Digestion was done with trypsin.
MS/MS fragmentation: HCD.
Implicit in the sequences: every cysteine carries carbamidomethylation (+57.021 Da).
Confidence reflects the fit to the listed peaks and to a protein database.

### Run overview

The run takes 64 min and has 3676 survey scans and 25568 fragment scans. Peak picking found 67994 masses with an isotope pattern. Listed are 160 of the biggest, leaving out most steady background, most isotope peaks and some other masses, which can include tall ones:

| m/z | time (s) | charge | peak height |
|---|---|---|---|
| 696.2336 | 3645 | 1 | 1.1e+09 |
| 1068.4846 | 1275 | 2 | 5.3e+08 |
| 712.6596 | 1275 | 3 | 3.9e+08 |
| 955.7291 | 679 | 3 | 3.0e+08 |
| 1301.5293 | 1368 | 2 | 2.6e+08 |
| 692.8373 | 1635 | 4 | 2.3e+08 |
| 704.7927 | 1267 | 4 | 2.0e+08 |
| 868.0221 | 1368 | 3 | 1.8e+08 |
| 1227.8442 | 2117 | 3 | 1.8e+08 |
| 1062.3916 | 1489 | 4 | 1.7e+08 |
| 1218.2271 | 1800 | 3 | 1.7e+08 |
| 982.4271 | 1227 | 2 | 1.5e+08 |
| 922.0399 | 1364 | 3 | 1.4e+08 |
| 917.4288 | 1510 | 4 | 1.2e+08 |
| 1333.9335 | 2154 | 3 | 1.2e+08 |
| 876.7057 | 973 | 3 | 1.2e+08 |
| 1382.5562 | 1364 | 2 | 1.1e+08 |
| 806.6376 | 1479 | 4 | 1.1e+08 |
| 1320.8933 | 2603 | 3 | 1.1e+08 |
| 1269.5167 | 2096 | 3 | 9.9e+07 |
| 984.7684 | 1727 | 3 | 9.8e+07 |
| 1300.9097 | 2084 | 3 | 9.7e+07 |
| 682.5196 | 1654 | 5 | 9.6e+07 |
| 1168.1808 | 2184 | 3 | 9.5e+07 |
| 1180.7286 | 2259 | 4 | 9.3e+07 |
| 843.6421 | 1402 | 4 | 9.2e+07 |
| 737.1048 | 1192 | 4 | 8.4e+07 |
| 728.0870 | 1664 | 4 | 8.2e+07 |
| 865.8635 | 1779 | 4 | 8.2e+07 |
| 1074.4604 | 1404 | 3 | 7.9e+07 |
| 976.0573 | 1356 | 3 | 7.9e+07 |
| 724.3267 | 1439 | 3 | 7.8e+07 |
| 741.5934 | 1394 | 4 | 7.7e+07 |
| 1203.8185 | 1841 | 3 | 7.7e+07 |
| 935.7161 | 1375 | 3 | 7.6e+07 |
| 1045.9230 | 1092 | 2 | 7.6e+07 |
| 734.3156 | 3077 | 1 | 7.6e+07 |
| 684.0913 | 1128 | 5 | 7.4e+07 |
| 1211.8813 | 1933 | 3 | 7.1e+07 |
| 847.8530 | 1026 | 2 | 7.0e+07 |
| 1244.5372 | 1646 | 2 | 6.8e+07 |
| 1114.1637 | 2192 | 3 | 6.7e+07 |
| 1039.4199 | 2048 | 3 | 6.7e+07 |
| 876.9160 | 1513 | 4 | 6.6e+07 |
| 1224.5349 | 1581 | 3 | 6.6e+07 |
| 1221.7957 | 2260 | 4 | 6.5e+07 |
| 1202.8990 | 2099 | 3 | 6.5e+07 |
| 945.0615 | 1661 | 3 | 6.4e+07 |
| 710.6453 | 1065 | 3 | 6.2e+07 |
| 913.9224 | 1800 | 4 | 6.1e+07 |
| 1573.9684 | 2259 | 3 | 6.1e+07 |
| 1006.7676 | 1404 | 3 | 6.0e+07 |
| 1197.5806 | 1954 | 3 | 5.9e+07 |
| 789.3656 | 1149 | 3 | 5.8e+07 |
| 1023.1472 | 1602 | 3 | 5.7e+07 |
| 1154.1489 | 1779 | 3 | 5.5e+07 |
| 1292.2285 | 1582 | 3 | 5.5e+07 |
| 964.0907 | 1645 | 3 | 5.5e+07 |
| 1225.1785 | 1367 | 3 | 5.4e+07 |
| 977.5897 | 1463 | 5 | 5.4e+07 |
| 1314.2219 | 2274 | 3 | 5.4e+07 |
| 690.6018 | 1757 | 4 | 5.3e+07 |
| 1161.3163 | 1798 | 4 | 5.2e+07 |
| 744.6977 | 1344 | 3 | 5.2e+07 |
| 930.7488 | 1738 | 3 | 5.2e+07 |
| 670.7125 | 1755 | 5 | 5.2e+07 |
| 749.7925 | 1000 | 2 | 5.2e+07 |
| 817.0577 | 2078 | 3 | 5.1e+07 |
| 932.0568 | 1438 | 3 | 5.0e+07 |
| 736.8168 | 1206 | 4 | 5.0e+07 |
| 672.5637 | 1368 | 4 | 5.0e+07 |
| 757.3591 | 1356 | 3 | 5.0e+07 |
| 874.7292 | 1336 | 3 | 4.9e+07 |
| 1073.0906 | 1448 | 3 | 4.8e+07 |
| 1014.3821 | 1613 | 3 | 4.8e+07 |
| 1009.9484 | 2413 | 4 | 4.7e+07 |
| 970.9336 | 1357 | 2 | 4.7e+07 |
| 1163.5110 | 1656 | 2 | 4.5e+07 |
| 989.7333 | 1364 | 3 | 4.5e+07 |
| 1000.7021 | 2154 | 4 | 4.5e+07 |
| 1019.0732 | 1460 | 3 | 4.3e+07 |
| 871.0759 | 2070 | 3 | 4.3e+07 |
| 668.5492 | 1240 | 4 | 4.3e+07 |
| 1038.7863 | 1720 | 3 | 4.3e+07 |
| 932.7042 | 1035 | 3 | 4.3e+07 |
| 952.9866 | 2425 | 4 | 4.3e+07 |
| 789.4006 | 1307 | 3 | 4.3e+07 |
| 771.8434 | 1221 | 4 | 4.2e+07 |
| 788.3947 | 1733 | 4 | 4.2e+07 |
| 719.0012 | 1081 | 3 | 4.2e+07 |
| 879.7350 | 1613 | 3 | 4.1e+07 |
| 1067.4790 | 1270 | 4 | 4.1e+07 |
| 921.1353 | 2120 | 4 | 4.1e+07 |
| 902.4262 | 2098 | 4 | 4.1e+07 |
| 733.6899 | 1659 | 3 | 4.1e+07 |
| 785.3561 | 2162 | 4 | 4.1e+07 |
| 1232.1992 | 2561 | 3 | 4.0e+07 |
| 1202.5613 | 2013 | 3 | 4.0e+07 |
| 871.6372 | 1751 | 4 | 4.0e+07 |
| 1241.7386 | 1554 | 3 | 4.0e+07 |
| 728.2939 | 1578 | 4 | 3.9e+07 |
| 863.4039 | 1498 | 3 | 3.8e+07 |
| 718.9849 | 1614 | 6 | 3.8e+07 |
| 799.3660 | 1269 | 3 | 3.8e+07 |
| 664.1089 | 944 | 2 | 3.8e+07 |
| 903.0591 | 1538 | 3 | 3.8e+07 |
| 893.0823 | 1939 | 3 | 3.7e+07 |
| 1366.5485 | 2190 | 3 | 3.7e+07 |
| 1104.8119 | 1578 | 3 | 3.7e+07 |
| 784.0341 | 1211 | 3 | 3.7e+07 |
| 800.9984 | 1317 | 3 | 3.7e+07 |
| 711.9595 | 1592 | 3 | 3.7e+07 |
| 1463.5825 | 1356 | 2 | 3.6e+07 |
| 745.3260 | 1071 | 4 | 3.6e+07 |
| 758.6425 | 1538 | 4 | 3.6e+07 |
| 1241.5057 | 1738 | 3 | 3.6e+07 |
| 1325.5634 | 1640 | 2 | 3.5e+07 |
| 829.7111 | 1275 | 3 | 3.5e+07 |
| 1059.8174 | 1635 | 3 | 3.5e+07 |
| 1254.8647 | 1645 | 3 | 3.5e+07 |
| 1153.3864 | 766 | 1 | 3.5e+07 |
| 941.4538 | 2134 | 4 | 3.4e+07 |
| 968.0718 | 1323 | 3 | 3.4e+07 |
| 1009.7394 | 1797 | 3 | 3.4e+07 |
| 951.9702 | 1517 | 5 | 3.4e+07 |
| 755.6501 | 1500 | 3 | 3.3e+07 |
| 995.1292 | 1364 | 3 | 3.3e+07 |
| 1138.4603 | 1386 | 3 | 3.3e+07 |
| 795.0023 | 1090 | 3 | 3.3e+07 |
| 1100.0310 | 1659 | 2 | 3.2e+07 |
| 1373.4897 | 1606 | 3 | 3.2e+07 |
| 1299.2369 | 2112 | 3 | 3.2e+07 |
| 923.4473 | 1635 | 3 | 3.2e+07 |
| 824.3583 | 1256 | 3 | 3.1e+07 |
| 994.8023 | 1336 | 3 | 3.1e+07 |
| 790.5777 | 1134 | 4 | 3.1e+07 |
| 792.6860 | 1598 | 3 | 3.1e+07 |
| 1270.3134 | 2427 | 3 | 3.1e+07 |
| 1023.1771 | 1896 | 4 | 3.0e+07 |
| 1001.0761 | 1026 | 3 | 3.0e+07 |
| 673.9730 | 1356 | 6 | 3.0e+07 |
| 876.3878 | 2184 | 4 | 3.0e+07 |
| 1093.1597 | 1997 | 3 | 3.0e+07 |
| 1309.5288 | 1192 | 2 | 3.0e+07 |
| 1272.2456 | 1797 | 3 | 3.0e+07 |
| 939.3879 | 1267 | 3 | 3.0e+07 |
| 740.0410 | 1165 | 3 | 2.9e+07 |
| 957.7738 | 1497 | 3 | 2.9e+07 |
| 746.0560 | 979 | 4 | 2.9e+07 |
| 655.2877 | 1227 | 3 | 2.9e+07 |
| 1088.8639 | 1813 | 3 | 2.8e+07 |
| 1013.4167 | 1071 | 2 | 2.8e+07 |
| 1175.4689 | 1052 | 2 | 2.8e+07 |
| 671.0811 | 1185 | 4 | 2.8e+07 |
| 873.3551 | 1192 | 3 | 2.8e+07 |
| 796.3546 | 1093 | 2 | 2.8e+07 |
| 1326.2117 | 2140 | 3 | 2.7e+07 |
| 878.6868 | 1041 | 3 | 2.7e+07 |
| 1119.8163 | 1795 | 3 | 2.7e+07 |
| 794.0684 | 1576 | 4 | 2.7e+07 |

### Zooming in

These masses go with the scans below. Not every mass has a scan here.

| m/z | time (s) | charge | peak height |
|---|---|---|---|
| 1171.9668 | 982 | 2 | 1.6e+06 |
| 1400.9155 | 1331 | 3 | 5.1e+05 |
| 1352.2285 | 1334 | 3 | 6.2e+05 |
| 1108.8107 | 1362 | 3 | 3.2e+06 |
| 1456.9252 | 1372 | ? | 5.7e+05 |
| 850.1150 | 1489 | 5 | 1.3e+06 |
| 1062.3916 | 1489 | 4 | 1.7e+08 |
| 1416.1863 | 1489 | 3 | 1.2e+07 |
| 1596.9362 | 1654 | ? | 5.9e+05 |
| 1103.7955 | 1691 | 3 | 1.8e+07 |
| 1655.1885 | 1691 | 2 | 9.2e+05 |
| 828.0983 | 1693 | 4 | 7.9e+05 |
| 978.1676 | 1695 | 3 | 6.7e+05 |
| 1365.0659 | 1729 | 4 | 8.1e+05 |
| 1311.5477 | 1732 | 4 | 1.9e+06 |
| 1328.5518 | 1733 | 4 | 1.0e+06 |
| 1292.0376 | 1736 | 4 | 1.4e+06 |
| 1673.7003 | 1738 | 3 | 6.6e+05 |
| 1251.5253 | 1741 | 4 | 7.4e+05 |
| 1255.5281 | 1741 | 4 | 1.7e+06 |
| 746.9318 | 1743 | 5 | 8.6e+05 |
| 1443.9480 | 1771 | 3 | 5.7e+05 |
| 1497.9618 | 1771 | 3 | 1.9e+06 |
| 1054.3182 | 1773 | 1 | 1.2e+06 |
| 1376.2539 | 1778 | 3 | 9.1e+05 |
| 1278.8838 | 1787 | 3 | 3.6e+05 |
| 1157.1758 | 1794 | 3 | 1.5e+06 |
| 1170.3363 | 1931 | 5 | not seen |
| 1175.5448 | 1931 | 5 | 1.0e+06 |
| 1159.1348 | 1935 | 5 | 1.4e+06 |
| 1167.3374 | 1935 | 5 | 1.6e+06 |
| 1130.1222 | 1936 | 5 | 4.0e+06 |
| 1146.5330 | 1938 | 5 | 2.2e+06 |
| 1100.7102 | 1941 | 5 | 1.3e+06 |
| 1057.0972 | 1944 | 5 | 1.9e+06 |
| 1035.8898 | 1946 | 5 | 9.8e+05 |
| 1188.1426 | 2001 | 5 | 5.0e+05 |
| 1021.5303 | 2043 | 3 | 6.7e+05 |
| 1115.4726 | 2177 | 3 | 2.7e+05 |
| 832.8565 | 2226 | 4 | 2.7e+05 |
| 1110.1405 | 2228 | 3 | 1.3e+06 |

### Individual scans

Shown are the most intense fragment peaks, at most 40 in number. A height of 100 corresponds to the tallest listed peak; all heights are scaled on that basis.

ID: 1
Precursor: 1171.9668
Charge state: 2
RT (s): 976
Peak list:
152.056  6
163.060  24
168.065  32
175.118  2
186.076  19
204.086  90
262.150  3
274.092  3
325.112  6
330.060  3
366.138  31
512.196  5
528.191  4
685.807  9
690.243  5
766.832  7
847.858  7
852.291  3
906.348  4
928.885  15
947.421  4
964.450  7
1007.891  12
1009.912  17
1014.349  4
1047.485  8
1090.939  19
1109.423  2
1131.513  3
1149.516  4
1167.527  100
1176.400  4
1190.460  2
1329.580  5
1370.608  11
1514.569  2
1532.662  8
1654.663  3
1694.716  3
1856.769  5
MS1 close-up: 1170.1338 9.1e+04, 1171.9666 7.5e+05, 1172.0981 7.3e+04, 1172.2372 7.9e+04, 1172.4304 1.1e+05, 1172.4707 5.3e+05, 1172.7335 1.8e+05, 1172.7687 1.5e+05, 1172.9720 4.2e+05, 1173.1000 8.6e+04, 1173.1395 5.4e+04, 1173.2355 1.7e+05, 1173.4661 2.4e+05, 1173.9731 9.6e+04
Assignments: 204.086 (oxonium HexNAc), 168.065 (oxonium HexNAc-2H2O), 366.138 (oxonium HexHexNAc), 186.076 (oxonium HexNAc-H2O), 1532.662 (Y2+Fuc), 766.832 (Y2+Fuc^2), 512.196 (oxonium HexHexNAcFuc), 1329.580 (Y1+Fuc), 528.191 (oxonium Hex2HexNAc), 262.150 (y2), 175.118 (y1)
Best match: ALM(+15.99)N(+1362.48)GSESR 90%

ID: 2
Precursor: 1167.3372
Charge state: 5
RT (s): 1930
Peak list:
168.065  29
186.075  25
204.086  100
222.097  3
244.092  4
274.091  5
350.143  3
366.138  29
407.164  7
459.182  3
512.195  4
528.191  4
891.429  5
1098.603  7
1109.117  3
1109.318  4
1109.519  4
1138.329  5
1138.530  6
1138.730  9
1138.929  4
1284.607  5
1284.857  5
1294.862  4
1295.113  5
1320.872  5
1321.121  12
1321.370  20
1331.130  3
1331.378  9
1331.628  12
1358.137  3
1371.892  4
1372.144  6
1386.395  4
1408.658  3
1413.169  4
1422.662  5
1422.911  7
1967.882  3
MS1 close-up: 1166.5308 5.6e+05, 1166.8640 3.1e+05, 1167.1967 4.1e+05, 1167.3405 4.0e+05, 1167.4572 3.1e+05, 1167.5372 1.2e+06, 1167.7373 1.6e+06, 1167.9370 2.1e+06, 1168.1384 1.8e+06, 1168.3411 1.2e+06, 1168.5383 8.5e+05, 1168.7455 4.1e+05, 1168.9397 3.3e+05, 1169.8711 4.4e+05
Assignments: no assignments
Best match: no reliable match

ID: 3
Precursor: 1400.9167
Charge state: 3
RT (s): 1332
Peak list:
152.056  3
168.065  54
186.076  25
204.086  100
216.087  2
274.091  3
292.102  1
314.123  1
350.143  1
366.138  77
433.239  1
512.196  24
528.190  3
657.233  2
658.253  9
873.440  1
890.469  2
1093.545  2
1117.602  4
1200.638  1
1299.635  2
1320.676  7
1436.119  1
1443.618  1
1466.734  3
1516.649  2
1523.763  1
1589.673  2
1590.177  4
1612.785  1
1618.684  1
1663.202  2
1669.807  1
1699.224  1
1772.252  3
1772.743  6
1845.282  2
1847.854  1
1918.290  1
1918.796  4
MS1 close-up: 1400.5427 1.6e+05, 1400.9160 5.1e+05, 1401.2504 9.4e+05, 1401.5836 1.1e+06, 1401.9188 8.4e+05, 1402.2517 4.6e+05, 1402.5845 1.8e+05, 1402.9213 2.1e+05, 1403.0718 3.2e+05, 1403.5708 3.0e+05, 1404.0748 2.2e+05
Assignments: 204.086 (oxonium HexNAc), 366.138 (oxonium HexHexNAc), 168.065 (oxonium HexNAc-2H2O), 186.076 (oxonium HexNAc-H2O), 512.196 (oxonium HexHexNAcFuc), 1320.676 (Y1), 1117.602 (Y0), 1466.734 (Y1+Fuc), 274.091 (oxonium NeuAc-H2O), 528.190 (oxonium Hex2HexNAc), 890.469 (y8), 657.233 (oxonium HexHexNAcNeuAc), 292.102 (oxonium NeuAc), 1847.854 (Y4), 873.440 (y8-NH3), 1523.763 (Y2), 433.239 (y4), 1669.807 (Y2+Fuc)
Best match: VQPFNVTQGK plus an N-glycan near 3082 Da; its composition is open, taking the precursor as the M+1 isotope peak 90%

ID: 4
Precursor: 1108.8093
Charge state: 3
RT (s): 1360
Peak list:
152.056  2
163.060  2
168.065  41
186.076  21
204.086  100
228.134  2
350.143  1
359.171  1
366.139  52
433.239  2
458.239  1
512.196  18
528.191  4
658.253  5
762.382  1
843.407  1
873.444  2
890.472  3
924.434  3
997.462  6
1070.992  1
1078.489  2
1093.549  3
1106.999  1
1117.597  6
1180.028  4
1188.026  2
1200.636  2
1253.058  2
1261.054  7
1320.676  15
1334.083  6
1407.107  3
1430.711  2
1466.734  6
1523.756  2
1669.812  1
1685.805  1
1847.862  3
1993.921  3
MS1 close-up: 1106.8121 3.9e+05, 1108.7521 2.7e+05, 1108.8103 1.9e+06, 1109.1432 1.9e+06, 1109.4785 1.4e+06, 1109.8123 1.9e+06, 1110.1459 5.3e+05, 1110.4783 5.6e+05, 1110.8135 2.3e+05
Assignments: 204.086 (oxonium HexNAc), 366.139 (oxonium HexHexNAc), 168.065 (oxonium HexNAc-2H2O), 186.076 (oxonium HexNAc-H2O), 512.196 (oxonium HexHexNAcFuc), 1320.676 (Y1), 1117.597 (Y0), 1466.734 (Y1+Fuc), 528.191 (oxonium Hex2HexNAc), 1847.862 (Y4), 890.472 (y8), 924.434 (Y4^2), 1523.756 (Y2), 228.134 (b2), 433.239 (y4), 873.444 (y8-NH3), 458.239 (internal PFNV), 359.171 (internal PFN), 1685.805 (Y3), 762.382 (Y2^2), 1669.812 (Y2+Fuc), 843.407 (Y3^2)
Best match: VQPFNVTQGK carrying about 2206 Da of N-glycan of unsettled composition, taking the precursor as the M+1 isotope peak 90%

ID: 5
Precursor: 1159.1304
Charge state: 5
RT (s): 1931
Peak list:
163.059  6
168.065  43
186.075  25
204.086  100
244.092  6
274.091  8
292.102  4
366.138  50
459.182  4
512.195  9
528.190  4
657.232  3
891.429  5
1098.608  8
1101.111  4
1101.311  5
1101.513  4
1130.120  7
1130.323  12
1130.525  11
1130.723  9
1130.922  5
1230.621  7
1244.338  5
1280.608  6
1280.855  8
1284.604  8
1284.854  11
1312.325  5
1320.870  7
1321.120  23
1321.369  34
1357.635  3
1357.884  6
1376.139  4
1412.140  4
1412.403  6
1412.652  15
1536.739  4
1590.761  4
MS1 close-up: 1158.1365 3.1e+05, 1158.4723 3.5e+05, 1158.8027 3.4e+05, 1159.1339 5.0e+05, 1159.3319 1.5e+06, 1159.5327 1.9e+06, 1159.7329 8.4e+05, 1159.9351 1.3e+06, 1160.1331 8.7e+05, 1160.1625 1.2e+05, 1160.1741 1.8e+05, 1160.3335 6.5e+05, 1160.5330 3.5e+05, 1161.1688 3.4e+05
Assignments: no assignments
Best match: no reliable match

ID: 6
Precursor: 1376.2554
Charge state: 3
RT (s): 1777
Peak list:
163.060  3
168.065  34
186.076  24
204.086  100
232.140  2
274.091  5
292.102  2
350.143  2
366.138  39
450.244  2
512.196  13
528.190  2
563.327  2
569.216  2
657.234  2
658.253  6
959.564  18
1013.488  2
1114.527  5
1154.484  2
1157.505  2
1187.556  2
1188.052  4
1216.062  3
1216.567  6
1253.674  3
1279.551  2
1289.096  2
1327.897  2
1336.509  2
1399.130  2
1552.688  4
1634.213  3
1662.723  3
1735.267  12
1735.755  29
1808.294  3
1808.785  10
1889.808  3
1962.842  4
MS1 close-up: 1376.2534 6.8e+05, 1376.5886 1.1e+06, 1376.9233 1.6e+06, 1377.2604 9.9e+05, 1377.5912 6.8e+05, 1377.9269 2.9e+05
Assignments: 204.086 (oxonium HexNAc), 366.138 (oxonium HexHexNAc), 168.065 (oxonium HexNAc-2H2O), 186.076 (oxonium HexNAc-H2O), 959.564 (y9), 512.196 (oxonium HexHexNAcFuc), 1216.567 (Y2^2+i), 274.091 (oxonium NeuAc-H2O), 1114.527 (Y1^2), 1188.052 (Y1+Fuc^2+i), 1216.062 (Y2^2), 1289.096 (Y2+Fuc^2), 450.244 (y4), 528.190 (oxonium Hex2HexNAc), 292.102 (oxonium NeuAc), 232.140 (y2), 563.327 (y5), 657.234 (oxonium HexHexNAcNeuAc), 1187.556 (Y1+Fuc^2)
Best match: SSCGKEN(+2100.76)TSDPSLVIAFGR picked at isotope +1 90%

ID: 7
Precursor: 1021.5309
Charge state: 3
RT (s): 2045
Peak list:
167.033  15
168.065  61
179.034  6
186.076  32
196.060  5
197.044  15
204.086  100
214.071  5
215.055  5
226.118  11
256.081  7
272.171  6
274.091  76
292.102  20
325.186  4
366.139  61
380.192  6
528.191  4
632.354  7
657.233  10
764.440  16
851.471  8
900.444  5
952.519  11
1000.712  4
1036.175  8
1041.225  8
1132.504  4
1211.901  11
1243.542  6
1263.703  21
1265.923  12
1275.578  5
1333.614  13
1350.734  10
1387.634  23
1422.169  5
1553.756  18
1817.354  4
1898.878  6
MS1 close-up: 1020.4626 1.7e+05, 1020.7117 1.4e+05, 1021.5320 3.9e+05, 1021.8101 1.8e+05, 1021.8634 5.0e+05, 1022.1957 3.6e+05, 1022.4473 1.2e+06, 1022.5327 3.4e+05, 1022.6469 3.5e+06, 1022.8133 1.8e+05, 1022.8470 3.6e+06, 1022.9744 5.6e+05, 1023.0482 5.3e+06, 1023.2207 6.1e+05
Assignments: 1263.703 (y12), 764.440 (y7), 952.519 (y9), 1350.734 (y13), 851.471 (y8), 632.354 (y12^2), 272.171 (y2), 1275.578 (b13)
Best match: AQTQSSGPQTSTTPQVLSPTITSPPNALPR 60% / something else 40%

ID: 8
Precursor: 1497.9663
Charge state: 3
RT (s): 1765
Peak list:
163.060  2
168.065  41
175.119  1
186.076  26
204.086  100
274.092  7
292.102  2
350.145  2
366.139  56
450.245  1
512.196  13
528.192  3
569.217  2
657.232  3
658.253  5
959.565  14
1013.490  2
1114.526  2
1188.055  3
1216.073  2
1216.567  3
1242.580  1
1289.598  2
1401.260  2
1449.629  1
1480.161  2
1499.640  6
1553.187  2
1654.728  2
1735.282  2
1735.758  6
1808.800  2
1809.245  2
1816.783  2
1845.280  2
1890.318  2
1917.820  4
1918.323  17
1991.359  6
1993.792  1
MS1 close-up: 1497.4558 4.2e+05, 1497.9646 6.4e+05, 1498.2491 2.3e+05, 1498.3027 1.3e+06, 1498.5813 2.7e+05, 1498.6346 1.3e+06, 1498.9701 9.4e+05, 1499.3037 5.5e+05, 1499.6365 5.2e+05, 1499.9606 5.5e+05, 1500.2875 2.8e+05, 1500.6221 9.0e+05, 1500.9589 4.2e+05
Assignments: no assignments
Best match: no peptide assigned

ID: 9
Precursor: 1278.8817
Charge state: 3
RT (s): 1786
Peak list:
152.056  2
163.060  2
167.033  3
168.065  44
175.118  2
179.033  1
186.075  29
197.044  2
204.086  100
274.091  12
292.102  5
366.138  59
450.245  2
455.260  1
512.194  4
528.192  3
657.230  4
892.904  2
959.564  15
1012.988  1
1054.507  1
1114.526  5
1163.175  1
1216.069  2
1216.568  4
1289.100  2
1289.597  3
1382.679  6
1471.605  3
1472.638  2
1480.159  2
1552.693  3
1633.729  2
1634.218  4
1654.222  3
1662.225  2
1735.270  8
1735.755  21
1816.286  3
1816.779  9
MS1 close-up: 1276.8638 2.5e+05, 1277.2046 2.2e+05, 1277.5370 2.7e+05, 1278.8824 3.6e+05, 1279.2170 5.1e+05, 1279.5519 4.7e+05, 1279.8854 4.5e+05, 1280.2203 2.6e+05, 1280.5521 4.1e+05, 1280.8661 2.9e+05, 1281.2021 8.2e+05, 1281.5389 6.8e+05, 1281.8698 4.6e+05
Assignments: no assignments
Best match: not identified

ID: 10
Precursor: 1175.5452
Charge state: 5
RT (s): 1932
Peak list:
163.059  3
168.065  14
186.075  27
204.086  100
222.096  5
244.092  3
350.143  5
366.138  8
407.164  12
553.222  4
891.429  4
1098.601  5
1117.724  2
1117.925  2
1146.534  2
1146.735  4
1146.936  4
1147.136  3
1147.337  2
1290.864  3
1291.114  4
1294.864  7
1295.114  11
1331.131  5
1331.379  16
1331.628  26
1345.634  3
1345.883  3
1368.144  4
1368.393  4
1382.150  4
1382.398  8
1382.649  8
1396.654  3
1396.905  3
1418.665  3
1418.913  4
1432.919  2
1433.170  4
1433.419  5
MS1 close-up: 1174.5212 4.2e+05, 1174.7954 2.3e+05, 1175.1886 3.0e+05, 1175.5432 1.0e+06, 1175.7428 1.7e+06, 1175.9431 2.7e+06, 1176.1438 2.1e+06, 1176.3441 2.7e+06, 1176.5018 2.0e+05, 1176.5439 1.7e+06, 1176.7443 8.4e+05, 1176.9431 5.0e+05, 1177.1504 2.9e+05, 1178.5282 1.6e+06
Assignments: no assignments
Best match: no reliable match

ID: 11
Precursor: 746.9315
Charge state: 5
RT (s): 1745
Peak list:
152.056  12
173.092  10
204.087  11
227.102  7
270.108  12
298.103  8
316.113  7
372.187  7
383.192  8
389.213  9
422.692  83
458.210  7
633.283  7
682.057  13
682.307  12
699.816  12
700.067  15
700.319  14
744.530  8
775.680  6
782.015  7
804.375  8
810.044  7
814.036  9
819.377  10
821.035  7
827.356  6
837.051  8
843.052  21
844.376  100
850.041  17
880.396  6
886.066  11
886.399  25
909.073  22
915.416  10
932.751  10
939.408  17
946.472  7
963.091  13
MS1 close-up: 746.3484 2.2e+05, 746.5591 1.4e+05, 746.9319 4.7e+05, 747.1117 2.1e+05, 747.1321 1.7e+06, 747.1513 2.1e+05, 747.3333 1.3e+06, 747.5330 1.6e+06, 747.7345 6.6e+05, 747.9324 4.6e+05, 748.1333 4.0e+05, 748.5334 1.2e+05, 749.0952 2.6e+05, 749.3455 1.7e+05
Assignments: 844.376 (y8), 422.692 (y8^2), 886.399 (b25^3+i), 843.052 (b24^3), 939.408 (b26^3), 963.091 (b27^3), 270.108 (internal PDG), 886.066 (b25^3), 819.377 (b23^3), 915.416 (y9), 173.092 (a2), 389.213 (y4), 383.192 (internal PDGL), 298.103 (b3-H2O), 458.210 (y9^2), 633.283 (y6), 372.187 (y4-NH3), 316.113 (b3), 827.356 (y8-NH3)
Best match: EADLVTTHELGHNFGAEHDPDGLAECAPNEDQGGK 60% / something else 40%

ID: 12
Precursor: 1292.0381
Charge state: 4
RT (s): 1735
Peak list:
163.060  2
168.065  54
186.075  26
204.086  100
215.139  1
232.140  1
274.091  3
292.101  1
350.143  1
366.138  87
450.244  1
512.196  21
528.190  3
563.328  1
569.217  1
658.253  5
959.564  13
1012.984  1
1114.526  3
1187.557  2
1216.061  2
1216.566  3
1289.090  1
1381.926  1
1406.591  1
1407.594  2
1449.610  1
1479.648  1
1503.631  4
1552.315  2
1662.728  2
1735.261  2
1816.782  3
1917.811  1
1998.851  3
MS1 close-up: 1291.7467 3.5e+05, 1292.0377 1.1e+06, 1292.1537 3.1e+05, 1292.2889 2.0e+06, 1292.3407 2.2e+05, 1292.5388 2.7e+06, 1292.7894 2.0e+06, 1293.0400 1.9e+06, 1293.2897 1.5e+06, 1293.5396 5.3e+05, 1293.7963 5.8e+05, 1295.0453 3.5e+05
Assignments: 204.086 (oxonium HexNAc), 366.138 (oxonium HexHexNAc), 168.065 (oxonium HexNAc-2H2O), 186.075 (oxonium HexNAc-H2O), 512.196 (oxonium HexHexNAcFuc), 959.564 (y9), 274.091 (oxonium NeuAc-H2O), 1114.526 (Y1^2), 1216.566 (Y2^2+i), 528.190 (oxonium Hex2HexNAc), 1187.557 (Y1+Fuc^2), 1216.061 (Y2^2), 450.244 (y4), 292.101 (oxonium NeuAc), 1289.090 (Y2+Fuc^2), 1012.984 (Y0^2), 563.328 (y5), 232.140 (y2)
Best match: SSCGKENTSDPSLVIAFGR plus an N-glycan near 3139 Da; its composition is open, taking the precursor as the M+1 isotope peak 90%

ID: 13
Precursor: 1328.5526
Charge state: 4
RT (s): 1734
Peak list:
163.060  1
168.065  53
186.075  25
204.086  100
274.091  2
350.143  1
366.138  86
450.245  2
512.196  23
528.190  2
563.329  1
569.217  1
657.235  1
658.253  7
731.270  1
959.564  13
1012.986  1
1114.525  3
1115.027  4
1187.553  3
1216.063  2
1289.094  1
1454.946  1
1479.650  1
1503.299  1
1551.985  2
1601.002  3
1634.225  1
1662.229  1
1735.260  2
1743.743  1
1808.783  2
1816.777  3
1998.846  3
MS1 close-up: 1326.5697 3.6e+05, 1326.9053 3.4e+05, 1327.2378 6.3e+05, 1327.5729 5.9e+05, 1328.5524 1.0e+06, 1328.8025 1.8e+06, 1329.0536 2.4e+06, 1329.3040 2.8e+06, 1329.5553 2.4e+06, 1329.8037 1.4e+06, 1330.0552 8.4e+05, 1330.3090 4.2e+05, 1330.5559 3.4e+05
Assignments: no assignments
Best match: none found

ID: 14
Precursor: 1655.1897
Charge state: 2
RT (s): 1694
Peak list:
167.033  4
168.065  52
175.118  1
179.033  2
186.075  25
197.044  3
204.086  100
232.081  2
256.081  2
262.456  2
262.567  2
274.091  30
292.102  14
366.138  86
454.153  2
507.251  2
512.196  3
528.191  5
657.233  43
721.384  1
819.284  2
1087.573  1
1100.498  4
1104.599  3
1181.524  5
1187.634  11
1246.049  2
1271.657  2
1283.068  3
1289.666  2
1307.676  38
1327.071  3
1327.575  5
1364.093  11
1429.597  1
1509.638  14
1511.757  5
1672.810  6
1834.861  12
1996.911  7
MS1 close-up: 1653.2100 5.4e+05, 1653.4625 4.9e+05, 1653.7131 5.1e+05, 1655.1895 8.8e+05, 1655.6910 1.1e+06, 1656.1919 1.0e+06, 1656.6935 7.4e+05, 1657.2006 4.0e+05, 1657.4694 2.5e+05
Assignments: 204.086 (oxonium HexNAc), 366.138 (oxonium HexHexNAc), 168.065 (oxonium HexNAc-2H2O), 657.233 (oxonium HexHexNAcNeuAc), 1307.676 (Y1), 274.091 (oxonium NeuAc-H2O), 186.075 (oxonium HexNAc-H2O), 292.102 (oxonium NeuAc), 1834.861 (Y4), 1996.911 (Y5), 1672.810 (Y3), 528.191 (oxonium Hex2HexNAc), 1104.599 (Y0), 507.251 (y5), 721.384 (y7), 175.118 (y1)
Best match: GLNVTLSSTGR carrying about 2205 Da of N-glycan of unsettled composition 90%

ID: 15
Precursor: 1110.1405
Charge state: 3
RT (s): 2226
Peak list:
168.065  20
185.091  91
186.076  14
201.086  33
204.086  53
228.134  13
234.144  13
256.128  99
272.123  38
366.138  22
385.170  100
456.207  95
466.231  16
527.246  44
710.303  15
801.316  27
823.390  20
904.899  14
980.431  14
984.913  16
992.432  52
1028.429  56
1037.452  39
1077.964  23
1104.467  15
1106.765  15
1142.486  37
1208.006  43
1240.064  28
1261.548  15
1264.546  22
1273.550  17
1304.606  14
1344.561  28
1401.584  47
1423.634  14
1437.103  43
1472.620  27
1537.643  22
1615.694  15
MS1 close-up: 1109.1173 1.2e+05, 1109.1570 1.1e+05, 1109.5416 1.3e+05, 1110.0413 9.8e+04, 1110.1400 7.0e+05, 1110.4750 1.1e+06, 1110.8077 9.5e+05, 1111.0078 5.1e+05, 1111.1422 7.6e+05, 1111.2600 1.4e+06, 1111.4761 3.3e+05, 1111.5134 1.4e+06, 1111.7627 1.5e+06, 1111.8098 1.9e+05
Assignments: 385.170 (b4), 256.128 (b3), 456.207 (b5), 185.091 (b2), 1028.429 (y19^2), 992.432 (y9), 1401.584 (y25^2), 527.246 (b6), 1437.103 (y26^2), 1208.006 (y22^2), 272.123 (internal AAE), 1142.486 (y21^2), 201.086 (internal AE), 1344.561 (y24^2), 1472.620 (y27^2), 801.316 (b8), 1077.964 (y20^2), 1264.546 (y23^2), 1273.550 (b12), 984.913 (y18^2), 466.231 (y4), 710.303 (y6), 1104.467 (precursor-NH3^3), 1423.634 (y13), 904.899 (y17^2), 234.144 (y2), 228.134 (a3)
Best match: (+42.01)-AAAEAANCIMEVSCGQAESSEKPNAEDMTSK 99%

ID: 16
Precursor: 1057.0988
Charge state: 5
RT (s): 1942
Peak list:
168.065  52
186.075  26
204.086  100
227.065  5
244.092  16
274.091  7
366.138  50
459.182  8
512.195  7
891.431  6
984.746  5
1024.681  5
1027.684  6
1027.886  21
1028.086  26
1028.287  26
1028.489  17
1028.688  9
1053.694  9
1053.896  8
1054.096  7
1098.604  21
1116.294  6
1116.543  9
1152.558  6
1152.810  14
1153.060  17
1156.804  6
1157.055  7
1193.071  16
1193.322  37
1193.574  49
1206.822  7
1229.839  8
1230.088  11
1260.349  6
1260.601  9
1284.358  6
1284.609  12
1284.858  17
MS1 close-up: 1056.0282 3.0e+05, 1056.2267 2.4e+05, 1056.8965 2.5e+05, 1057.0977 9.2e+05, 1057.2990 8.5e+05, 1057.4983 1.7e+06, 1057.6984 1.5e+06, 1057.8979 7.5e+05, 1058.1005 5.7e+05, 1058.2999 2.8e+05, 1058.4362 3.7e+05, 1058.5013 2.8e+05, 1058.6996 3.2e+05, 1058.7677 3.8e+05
Assignments: no assignments
Best match: no confident match

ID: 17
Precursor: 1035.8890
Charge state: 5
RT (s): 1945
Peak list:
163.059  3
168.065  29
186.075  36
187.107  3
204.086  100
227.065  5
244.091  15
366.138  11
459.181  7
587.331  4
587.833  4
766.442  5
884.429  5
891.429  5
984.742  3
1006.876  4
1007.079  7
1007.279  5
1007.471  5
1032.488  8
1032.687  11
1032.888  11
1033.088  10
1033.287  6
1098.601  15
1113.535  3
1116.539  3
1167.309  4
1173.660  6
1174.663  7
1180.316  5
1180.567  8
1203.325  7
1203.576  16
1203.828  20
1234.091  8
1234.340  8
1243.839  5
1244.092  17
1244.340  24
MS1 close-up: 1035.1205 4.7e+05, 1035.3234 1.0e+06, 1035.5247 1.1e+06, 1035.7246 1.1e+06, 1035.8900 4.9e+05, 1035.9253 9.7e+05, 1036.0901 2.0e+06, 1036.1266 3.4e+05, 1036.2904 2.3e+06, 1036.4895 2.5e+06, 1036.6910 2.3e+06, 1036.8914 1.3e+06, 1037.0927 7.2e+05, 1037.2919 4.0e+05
Assignments: no assignments
Best match: unidentified

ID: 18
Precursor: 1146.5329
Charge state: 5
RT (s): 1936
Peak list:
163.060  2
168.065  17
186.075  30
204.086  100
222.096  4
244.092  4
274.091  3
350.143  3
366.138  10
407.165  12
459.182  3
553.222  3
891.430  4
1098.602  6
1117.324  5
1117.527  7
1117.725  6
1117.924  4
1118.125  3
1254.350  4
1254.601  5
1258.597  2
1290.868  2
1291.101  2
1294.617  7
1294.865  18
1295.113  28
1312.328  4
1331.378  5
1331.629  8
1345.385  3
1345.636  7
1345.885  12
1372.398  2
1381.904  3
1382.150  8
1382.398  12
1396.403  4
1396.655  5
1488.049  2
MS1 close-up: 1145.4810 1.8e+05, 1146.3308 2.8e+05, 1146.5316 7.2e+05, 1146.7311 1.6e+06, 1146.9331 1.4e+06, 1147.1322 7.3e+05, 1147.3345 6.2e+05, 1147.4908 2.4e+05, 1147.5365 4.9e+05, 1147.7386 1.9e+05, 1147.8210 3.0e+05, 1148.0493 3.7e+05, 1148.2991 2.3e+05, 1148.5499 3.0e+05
Assignments: no assignments
Best match: no reliable match

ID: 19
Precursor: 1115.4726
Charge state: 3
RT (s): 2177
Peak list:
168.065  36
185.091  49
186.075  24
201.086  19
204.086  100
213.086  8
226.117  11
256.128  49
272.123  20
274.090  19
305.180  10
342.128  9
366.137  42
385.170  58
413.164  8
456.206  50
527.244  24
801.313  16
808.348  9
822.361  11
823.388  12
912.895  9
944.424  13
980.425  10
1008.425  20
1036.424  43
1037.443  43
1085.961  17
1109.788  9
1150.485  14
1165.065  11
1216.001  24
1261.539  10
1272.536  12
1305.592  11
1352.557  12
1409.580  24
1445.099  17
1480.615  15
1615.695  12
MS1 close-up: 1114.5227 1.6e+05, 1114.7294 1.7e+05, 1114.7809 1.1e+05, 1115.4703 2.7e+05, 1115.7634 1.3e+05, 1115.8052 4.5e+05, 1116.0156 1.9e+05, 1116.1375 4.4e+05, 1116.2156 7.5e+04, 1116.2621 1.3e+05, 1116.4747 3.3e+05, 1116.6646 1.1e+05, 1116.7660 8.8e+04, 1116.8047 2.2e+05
Relative to scan 15, the neutral mass is about 16.00 Da heavier. The peaks in common include that scan's b2, b3, b4, b5, b6 and b8. Shifted by that mass, divided by the ion's charge: that scan's y9 to 1008.425, y17^2 to 912.895, y19^2 to 1036.424, y20^2 to 1085.961, y21^2 to 1150.485.
Assignments: 385.170 (b4), 456.206 (b5), 185.091 (b2), 256.128 (b3), 1036.424 (y19^2), 527.244 (b6), 1409.580 (y25^2), 1216.001 (y22^2), 272.123 (internal AAE), 1008.425 (y9), 201.086 (internal AE), 1085.961 (y20^2), 1445.099 (y26^2), 801.313 (b8), 1480.615 (y27^2), 1150.485 (y21^2), 944.424 (y9-CH4SO), 1272.536 (y23^2), 1352.557 (y24^2), 912.895 (y17^2), 1109.788 (precursor-NH3^3)
Best match: (+42.01)-AAAEAANCIMEVSCGQAESSEKPNAEDM(+15.99)TSK 90%

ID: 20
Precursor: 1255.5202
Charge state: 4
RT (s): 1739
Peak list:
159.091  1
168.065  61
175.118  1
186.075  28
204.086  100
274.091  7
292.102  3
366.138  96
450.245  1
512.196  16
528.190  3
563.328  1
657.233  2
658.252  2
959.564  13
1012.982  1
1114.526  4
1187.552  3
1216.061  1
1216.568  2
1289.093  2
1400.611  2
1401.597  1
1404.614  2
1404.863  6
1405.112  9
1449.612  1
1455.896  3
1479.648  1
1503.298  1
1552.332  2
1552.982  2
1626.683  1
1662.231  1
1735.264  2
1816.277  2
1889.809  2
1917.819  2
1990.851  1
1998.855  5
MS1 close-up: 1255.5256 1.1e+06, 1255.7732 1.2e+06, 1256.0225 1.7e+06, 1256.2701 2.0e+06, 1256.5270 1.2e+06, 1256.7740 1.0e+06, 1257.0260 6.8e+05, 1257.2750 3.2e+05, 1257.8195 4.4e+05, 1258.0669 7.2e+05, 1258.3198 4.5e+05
Assignments: 204.086 (oxonium HexNAc), 366.138 (oxonium HexHexNAc), 168.065 (oxonium HexNAc-2H2O), 186.075 (oxonium HexNAc-H2O), 512.196 (oxonium HexHexNAcFuc), 959.564 (y9), 274.091 (oxonium NeuAc-H2O), 1114.526 (Y1^2), 528.190 (oxonium Hex2HexNAc), 292.102 (oxonium NeuAc), 1187.552 (Y1+Fuc^2), 1216.568 (Y2^2+i), 1289.093 (Y2+Fuc^2), 657.233 (oxonium HexHexNAcNeuAc), 1012.982 (Y0^2), 563.328 (y5), 450.245 (y4), 175.118 (y1), 1216.061 (Y2^2)
Best match: SSCGKEN(+2993.08)TSDPSLVIAFGR picked at isotope +1 90%

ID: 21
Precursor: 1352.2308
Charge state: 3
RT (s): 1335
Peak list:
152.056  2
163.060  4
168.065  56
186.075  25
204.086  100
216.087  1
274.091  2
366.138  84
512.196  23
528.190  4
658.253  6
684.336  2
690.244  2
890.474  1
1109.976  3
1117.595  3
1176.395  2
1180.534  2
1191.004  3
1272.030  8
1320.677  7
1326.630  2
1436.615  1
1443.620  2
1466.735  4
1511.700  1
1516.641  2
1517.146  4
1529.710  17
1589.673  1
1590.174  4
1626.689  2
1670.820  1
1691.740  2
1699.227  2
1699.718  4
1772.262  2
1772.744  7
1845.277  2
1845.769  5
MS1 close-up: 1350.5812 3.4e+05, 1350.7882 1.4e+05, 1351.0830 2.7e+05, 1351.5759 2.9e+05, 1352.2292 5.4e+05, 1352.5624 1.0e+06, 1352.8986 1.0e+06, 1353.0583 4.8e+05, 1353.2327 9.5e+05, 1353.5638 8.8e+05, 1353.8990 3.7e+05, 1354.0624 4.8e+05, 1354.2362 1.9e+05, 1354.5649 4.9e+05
Assignments: no assignments
Best match: no confident match

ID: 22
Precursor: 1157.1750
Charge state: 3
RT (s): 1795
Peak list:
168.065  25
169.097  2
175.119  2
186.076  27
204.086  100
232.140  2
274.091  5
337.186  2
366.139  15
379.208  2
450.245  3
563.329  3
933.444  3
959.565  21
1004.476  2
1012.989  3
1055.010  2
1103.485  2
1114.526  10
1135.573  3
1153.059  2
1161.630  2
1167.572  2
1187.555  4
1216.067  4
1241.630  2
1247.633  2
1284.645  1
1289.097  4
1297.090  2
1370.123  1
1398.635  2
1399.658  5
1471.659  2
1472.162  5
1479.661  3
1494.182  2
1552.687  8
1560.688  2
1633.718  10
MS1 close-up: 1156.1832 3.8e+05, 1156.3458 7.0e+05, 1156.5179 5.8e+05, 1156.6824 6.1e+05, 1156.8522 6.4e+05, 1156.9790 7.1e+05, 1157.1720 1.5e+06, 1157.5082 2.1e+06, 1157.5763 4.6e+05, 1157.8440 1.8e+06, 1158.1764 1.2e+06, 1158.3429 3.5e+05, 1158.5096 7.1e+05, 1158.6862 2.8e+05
Assignments: 204.086 (oxonium HexNAc), 186.076 (oxonium HexNAc-H2O), 168.065 (oxonium HexNAc-2H2O), 959.565 (y9), 366.139 (oxonium HexHexNAc), 1114.526 (Y1^2), 1216.067 (Y2^2), 1289.097 (Y2+Fuc^2), 1187.555 (Y1+Fuc^2), 450.245 (y4), 1012.989 (Y0^2), 563.329 (y5), 1297.090 (Y3^2), 175.119 (y1), 232.140 (y2), 379.208 (y3), 1161.630 (y11)
Best match: SSCGKENTSDPSLVIAFGR carrying about 1445 Da of N-glycan of unsettled composition 90%

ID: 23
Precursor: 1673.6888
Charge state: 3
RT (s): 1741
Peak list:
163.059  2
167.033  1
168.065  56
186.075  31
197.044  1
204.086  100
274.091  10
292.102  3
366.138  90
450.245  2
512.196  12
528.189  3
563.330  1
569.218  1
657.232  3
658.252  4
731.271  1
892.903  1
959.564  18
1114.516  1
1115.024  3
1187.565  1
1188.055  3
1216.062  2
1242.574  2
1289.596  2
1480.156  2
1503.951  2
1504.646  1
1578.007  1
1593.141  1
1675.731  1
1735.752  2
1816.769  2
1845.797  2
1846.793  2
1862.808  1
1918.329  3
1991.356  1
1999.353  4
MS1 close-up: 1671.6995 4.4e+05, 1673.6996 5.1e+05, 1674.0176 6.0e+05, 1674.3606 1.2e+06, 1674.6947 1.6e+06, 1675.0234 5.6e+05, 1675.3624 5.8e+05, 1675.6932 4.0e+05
Assignments: no assignments
Best match: no reliable match

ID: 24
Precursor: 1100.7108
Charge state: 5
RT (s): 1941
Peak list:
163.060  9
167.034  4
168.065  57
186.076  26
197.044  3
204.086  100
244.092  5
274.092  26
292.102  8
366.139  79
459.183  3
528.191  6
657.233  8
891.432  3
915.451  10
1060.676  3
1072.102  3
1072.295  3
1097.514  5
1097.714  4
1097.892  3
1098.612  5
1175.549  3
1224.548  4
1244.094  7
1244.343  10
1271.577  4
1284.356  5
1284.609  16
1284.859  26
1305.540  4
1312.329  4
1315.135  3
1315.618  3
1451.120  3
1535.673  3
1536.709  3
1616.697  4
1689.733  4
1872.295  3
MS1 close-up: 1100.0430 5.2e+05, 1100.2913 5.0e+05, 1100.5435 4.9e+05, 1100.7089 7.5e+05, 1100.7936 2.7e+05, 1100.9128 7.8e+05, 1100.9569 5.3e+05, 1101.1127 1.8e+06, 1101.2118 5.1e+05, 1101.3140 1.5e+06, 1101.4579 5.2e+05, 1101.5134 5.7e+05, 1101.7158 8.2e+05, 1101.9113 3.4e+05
Assignments: no assignments
Best match: unidentified

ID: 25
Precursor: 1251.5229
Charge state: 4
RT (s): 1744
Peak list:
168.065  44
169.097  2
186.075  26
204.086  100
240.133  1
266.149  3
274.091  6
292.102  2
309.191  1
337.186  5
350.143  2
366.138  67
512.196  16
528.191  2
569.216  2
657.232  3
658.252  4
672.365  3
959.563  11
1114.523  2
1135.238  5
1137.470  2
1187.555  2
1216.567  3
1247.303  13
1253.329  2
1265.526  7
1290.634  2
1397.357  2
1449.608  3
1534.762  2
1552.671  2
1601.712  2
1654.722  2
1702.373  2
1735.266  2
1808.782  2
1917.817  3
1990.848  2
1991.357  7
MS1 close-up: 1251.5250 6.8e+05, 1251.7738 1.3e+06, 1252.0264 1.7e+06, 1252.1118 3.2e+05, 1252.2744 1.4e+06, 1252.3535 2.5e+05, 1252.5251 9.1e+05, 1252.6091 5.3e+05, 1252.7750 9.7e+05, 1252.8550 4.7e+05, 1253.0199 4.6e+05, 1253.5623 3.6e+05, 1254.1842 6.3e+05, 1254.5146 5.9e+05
Assignments: no assignments
Best match: unassigned

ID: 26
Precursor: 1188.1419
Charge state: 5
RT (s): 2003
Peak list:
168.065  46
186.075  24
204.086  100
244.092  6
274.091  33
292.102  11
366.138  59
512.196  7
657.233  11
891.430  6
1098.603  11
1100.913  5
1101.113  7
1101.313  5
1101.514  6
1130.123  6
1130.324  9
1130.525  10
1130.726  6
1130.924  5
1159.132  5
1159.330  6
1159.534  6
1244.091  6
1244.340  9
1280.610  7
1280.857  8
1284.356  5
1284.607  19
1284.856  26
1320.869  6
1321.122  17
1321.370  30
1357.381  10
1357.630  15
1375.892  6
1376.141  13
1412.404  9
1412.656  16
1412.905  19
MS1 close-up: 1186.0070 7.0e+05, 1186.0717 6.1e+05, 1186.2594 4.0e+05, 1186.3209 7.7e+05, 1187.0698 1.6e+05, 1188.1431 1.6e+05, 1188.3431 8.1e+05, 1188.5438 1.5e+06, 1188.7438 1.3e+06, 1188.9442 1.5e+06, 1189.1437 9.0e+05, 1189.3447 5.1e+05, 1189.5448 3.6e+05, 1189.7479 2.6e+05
Assignments: no assignments
Best match: unknown

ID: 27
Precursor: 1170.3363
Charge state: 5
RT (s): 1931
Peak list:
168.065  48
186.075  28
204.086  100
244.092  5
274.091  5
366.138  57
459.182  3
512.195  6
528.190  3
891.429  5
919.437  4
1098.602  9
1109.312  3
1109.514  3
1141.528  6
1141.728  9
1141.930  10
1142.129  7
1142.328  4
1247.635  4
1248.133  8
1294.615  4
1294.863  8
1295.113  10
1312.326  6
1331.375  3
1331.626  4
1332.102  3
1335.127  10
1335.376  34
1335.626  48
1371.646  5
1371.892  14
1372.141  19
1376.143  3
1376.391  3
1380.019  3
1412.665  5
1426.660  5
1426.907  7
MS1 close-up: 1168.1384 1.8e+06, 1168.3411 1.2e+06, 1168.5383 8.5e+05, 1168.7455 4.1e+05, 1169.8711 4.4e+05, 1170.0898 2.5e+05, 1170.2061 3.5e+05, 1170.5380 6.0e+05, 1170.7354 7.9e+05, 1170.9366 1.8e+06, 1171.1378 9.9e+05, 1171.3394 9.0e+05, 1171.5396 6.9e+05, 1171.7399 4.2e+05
Assignments: no assignments
Best match: none found

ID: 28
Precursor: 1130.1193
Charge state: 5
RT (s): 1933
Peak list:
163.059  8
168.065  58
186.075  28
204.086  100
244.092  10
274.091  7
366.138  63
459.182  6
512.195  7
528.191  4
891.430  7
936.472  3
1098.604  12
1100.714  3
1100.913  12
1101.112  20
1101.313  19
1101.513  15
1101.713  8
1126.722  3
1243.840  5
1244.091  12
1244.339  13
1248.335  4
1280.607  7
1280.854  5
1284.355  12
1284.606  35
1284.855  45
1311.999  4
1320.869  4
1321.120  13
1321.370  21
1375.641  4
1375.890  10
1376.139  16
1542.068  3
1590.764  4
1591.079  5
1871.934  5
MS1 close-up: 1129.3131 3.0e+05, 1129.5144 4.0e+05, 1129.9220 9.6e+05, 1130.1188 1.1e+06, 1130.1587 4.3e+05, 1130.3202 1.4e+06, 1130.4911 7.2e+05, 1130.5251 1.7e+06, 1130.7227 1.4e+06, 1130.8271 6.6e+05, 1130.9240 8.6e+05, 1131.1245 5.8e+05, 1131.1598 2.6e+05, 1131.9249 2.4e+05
Assignments: no assignments
Best match: no confident match

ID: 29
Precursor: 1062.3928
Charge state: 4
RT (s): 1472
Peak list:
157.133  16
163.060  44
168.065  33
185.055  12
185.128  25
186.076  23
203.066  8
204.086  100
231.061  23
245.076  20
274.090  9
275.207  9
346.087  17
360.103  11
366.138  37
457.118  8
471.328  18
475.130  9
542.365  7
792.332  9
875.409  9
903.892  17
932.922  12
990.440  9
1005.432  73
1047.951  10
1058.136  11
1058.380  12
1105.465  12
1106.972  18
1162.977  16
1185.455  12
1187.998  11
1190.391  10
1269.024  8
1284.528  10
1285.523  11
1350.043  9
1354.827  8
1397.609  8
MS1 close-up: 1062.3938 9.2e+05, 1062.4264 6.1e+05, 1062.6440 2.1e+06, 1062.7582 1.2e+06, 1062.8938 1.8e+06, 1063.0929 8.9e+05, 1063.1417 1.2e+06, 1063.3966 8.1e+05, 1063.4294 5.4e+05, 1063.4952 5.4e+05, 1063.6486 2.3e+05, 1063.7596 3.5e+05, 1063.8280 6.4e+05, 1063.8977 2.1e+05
Assignments: 185.128 (b2), 471.328 (y4), 346.087 (internal DDD), 157.133 (a2), 1162.977 (y20^2), 1058.380 (precursor-NH3^4+i), 932.922 (y16^2), 1105.465 (y19^2), 360.103 (internal DED), 1058.136 (precursor-NH3^4), 1190.391 (b11), 1047.951 (y18^2), 275.207 (y2), 990.440 (y17^2), 475.130 (internal DEDD), 875.409 (y15^2), 542.365 (y5)
Best match: LAADEDDDDDDEEDDDEDDDDDDFDDEEAEEKAPVKK 90%

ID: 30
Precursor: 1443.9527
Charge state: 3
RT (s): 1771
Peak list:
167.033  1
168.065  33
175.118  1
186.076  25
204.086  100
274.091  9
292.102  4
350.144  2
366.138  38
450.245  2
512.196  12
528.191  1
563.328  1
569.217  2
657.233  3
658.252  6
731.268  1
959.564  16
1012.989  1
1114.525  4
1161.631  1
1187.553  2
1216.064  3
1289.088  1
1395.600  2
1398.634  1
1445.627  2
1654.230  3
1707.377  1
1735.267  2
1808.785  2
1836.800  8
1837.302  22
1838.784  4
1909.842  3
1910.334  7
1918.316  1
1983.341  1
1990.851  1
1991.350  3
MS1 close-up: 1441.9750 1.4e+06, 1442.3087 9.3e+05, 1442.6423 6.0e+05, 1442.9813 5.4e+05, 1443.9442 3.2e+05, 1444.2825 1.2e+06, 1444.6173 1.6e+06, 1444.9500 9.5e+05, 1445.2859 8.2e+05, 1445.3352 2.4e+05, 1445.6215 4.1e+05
Assignments: 204.086 (oxonium HexNAc), 366.138 (oxonium HexHexNAc), 168.065 (oxonium HexNAc-2H2O), 186.076 (oxonium HexNAc-H2O), 959.564 (y9), 512.196 (oxonium HexHexNAcFuc), 274.091 (oxonium NeuAc-H2O), 292.102 (oxonium NeuAc), 1114.525 (Y1^2), 657.233 (oxonium HexHexNAcNeuAc), 1216.064 (Y2^2), 450.245 (y4), 1445.627 (b14-NH3), 1187.553 (Y1+Fuc^2), 563.328 (y5), 175.118 (y1), 528.191 (oxonium Hex2HexNAc), 1012.989 (Y0^2), 1289.088 (Y2+Fuc^2), 1161.631 (y11)
Best match: SSCGKEN(+2303.84)TSDPSLVIAFGR picked at isotope +1 90%

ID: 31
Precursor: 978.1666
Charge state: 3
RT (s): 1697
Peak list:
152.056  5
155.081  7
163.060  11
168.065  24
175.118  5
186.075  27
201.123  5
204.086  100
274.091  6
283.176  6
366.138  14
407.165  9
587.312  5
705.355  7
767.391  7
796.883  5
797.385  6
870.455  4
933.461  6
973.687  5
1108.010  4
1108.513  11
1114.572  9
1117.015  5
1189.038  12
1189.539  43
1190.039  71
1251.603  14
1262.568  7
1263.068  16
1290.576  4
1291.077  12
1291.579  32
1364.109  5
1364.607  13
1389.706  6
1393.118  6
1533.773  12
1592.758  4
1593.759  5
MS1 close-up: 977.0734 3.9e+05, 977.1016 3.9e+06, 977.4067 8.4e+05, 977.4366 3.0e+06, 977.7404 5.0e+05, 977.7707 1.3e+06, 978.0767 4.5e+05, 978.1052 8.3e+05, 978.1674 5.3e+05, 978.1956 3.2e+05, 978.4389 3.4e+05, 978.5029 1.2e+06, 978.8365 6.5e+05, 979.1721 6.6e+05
Assignments: 1251.603 (y13), 1533.773 (y16), 1114.572 (y24^2), 155.081 (b2), 705.355 (b8), 767.391 (y16^2), 1389.706 (y30^2), 175.118 (y1)
Best match: GPP(+15.99)GPP(+15.99)GIP(+15.99)GPAGISVPGKP(+15.99)GQQGPTGAP(+15.99)GPR 25% / something else 75%

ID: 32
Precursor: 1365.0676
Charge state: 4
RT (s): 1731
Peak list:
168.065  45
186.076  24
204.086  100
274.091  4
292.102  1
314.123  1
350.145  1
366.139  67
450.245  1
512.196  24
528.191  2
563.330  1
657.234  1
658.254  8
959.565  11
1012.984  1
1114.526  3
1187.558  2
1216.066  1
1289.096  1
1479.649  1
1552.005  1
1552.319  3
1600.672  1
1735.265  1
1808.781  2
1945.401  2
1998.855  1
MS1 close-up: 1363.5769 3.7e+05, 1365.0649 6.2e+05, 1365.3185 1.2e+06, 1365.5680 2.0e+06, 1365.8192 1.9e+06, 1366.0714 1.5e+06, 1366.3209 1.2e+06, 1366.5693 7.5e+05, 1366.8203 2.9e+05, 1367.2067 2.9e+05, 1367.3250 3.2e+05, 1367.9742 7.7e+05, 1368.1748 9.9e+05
Assignments: no assignments
Best match: none found

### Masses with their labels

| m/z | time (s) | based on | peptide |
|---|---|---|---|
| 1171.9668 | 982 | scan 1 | ALM(+15.99)N(+1362.48)GSESR |
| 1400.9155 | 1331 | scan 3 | VQPFNVTQGK, glycosylated (about 3082 Da of glycan, composition uncertain), taking the precursor as the M+1 isotope peak |
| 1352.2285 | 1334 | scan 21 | unknown |
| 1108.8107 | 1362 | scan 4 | VQPFNVTQGK with an N-glycan of about 2206 Da, composition not settled, taking the precursor as the M+1 isotope peak |
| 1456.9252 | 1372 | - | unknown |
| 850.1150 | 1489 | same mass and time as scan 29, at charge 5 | LAADEDDDDDDEEDDDEDDDDDDFDDEEAEEKAPVKK |
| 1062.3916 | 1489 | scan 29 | LAADEDDDDDDEEDDDEDDDDDDFDDEEAEEKAPVKK |
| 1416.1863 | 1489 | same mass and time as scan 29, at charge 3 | LAADEDDDDDDEEDDDEDDDDDDFDDEEAEEKAPVKK |
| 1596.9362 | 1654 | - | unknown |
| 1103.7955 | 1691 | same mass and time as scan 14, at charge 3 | GLNVTLSSTGR with an N-glycan of about 2205 Da, composition not settled |
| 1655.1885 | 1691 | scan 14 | GLNVTLSSTGR plus an N-glycan near 2205 Da; its composition is open |
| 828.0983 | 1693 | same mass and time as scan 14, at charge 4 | GLNVTLSSTGR with an N-glycan of about 2205 Da, composition not settled |
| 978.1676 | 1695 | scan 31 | GPP(+15.99)GPP(+15.99)GIP(+15.99)GPAGISVPGKP(+15.99)GQQGPTGAP(+15.99)GPR (only a guess) |
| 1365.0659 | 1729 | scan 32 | unknown |
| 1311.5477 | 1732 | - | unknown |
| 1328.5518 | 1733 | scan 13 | unknown |
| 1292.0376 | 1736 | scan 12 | SSCGKENTSDPSLVIAFGR with an N-glycan of about 3139 Da, composition not settled, taking the precursor as the M+1 isotope peak |
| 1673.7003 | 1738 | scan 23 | unknown |
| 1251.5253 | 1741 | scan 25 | unknown |
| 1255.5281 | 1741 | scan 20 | SSCGKEN(+2993.08)TSDPSLVIAFGR picked at isotope +1 |
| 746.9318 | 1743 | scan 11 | EADLVTTHELGHNFGAEHDPDGLAECAPNEDQGGK (uncertain) |
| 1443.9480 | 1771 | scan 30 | SSCGKEN(+2303.84)TSDPSLVIAFGR picked at isotope +1 |
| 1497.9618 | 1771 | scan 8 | unknown |
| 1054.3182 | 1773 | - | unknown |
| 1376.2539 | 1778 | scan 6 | SSCGKEN(+2100.76)TSDPSLVIAFGR picked at isotope +1 |
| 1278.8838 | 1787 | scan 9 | unknown |
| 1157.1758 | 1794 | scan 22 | SSCGKENTSDPSLVIAFGR, glycosylated (about 1445 Da of glycan, composition uncertain) |
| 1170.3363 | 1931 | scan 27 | unknown |
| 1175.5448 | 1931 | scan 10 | unknown |
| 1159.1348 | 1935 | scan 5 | unknown |
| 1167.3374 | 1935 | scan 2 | unknown |
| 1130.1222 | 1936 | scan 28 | unknown |
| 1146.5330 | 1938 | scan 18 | unknown |
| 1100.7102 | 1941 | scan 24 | unknown |
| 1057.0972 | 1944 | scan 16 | unknown |
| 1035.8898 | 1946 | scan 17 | unknown |
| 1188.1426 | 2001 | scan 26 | unknown |
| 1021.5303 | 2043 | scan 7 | AQTQSSGPQTSTTPQVLSPTITSPPNALPR (uncertain) |
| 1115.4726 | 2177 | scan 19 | (+42.01)-AAAEAANCIMEVSCGQAESSEKPNAEDM(+15.99)TSK |
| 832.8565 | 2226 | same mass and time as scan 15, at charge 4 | (+42.01)-AAAEAANCIMEVSCGQAESSEKPNAEDMTSK |
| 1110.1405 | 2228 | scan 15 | (+42.01)-AAAEAANCIMEVSCGQAESSEKPNAEDMTSK |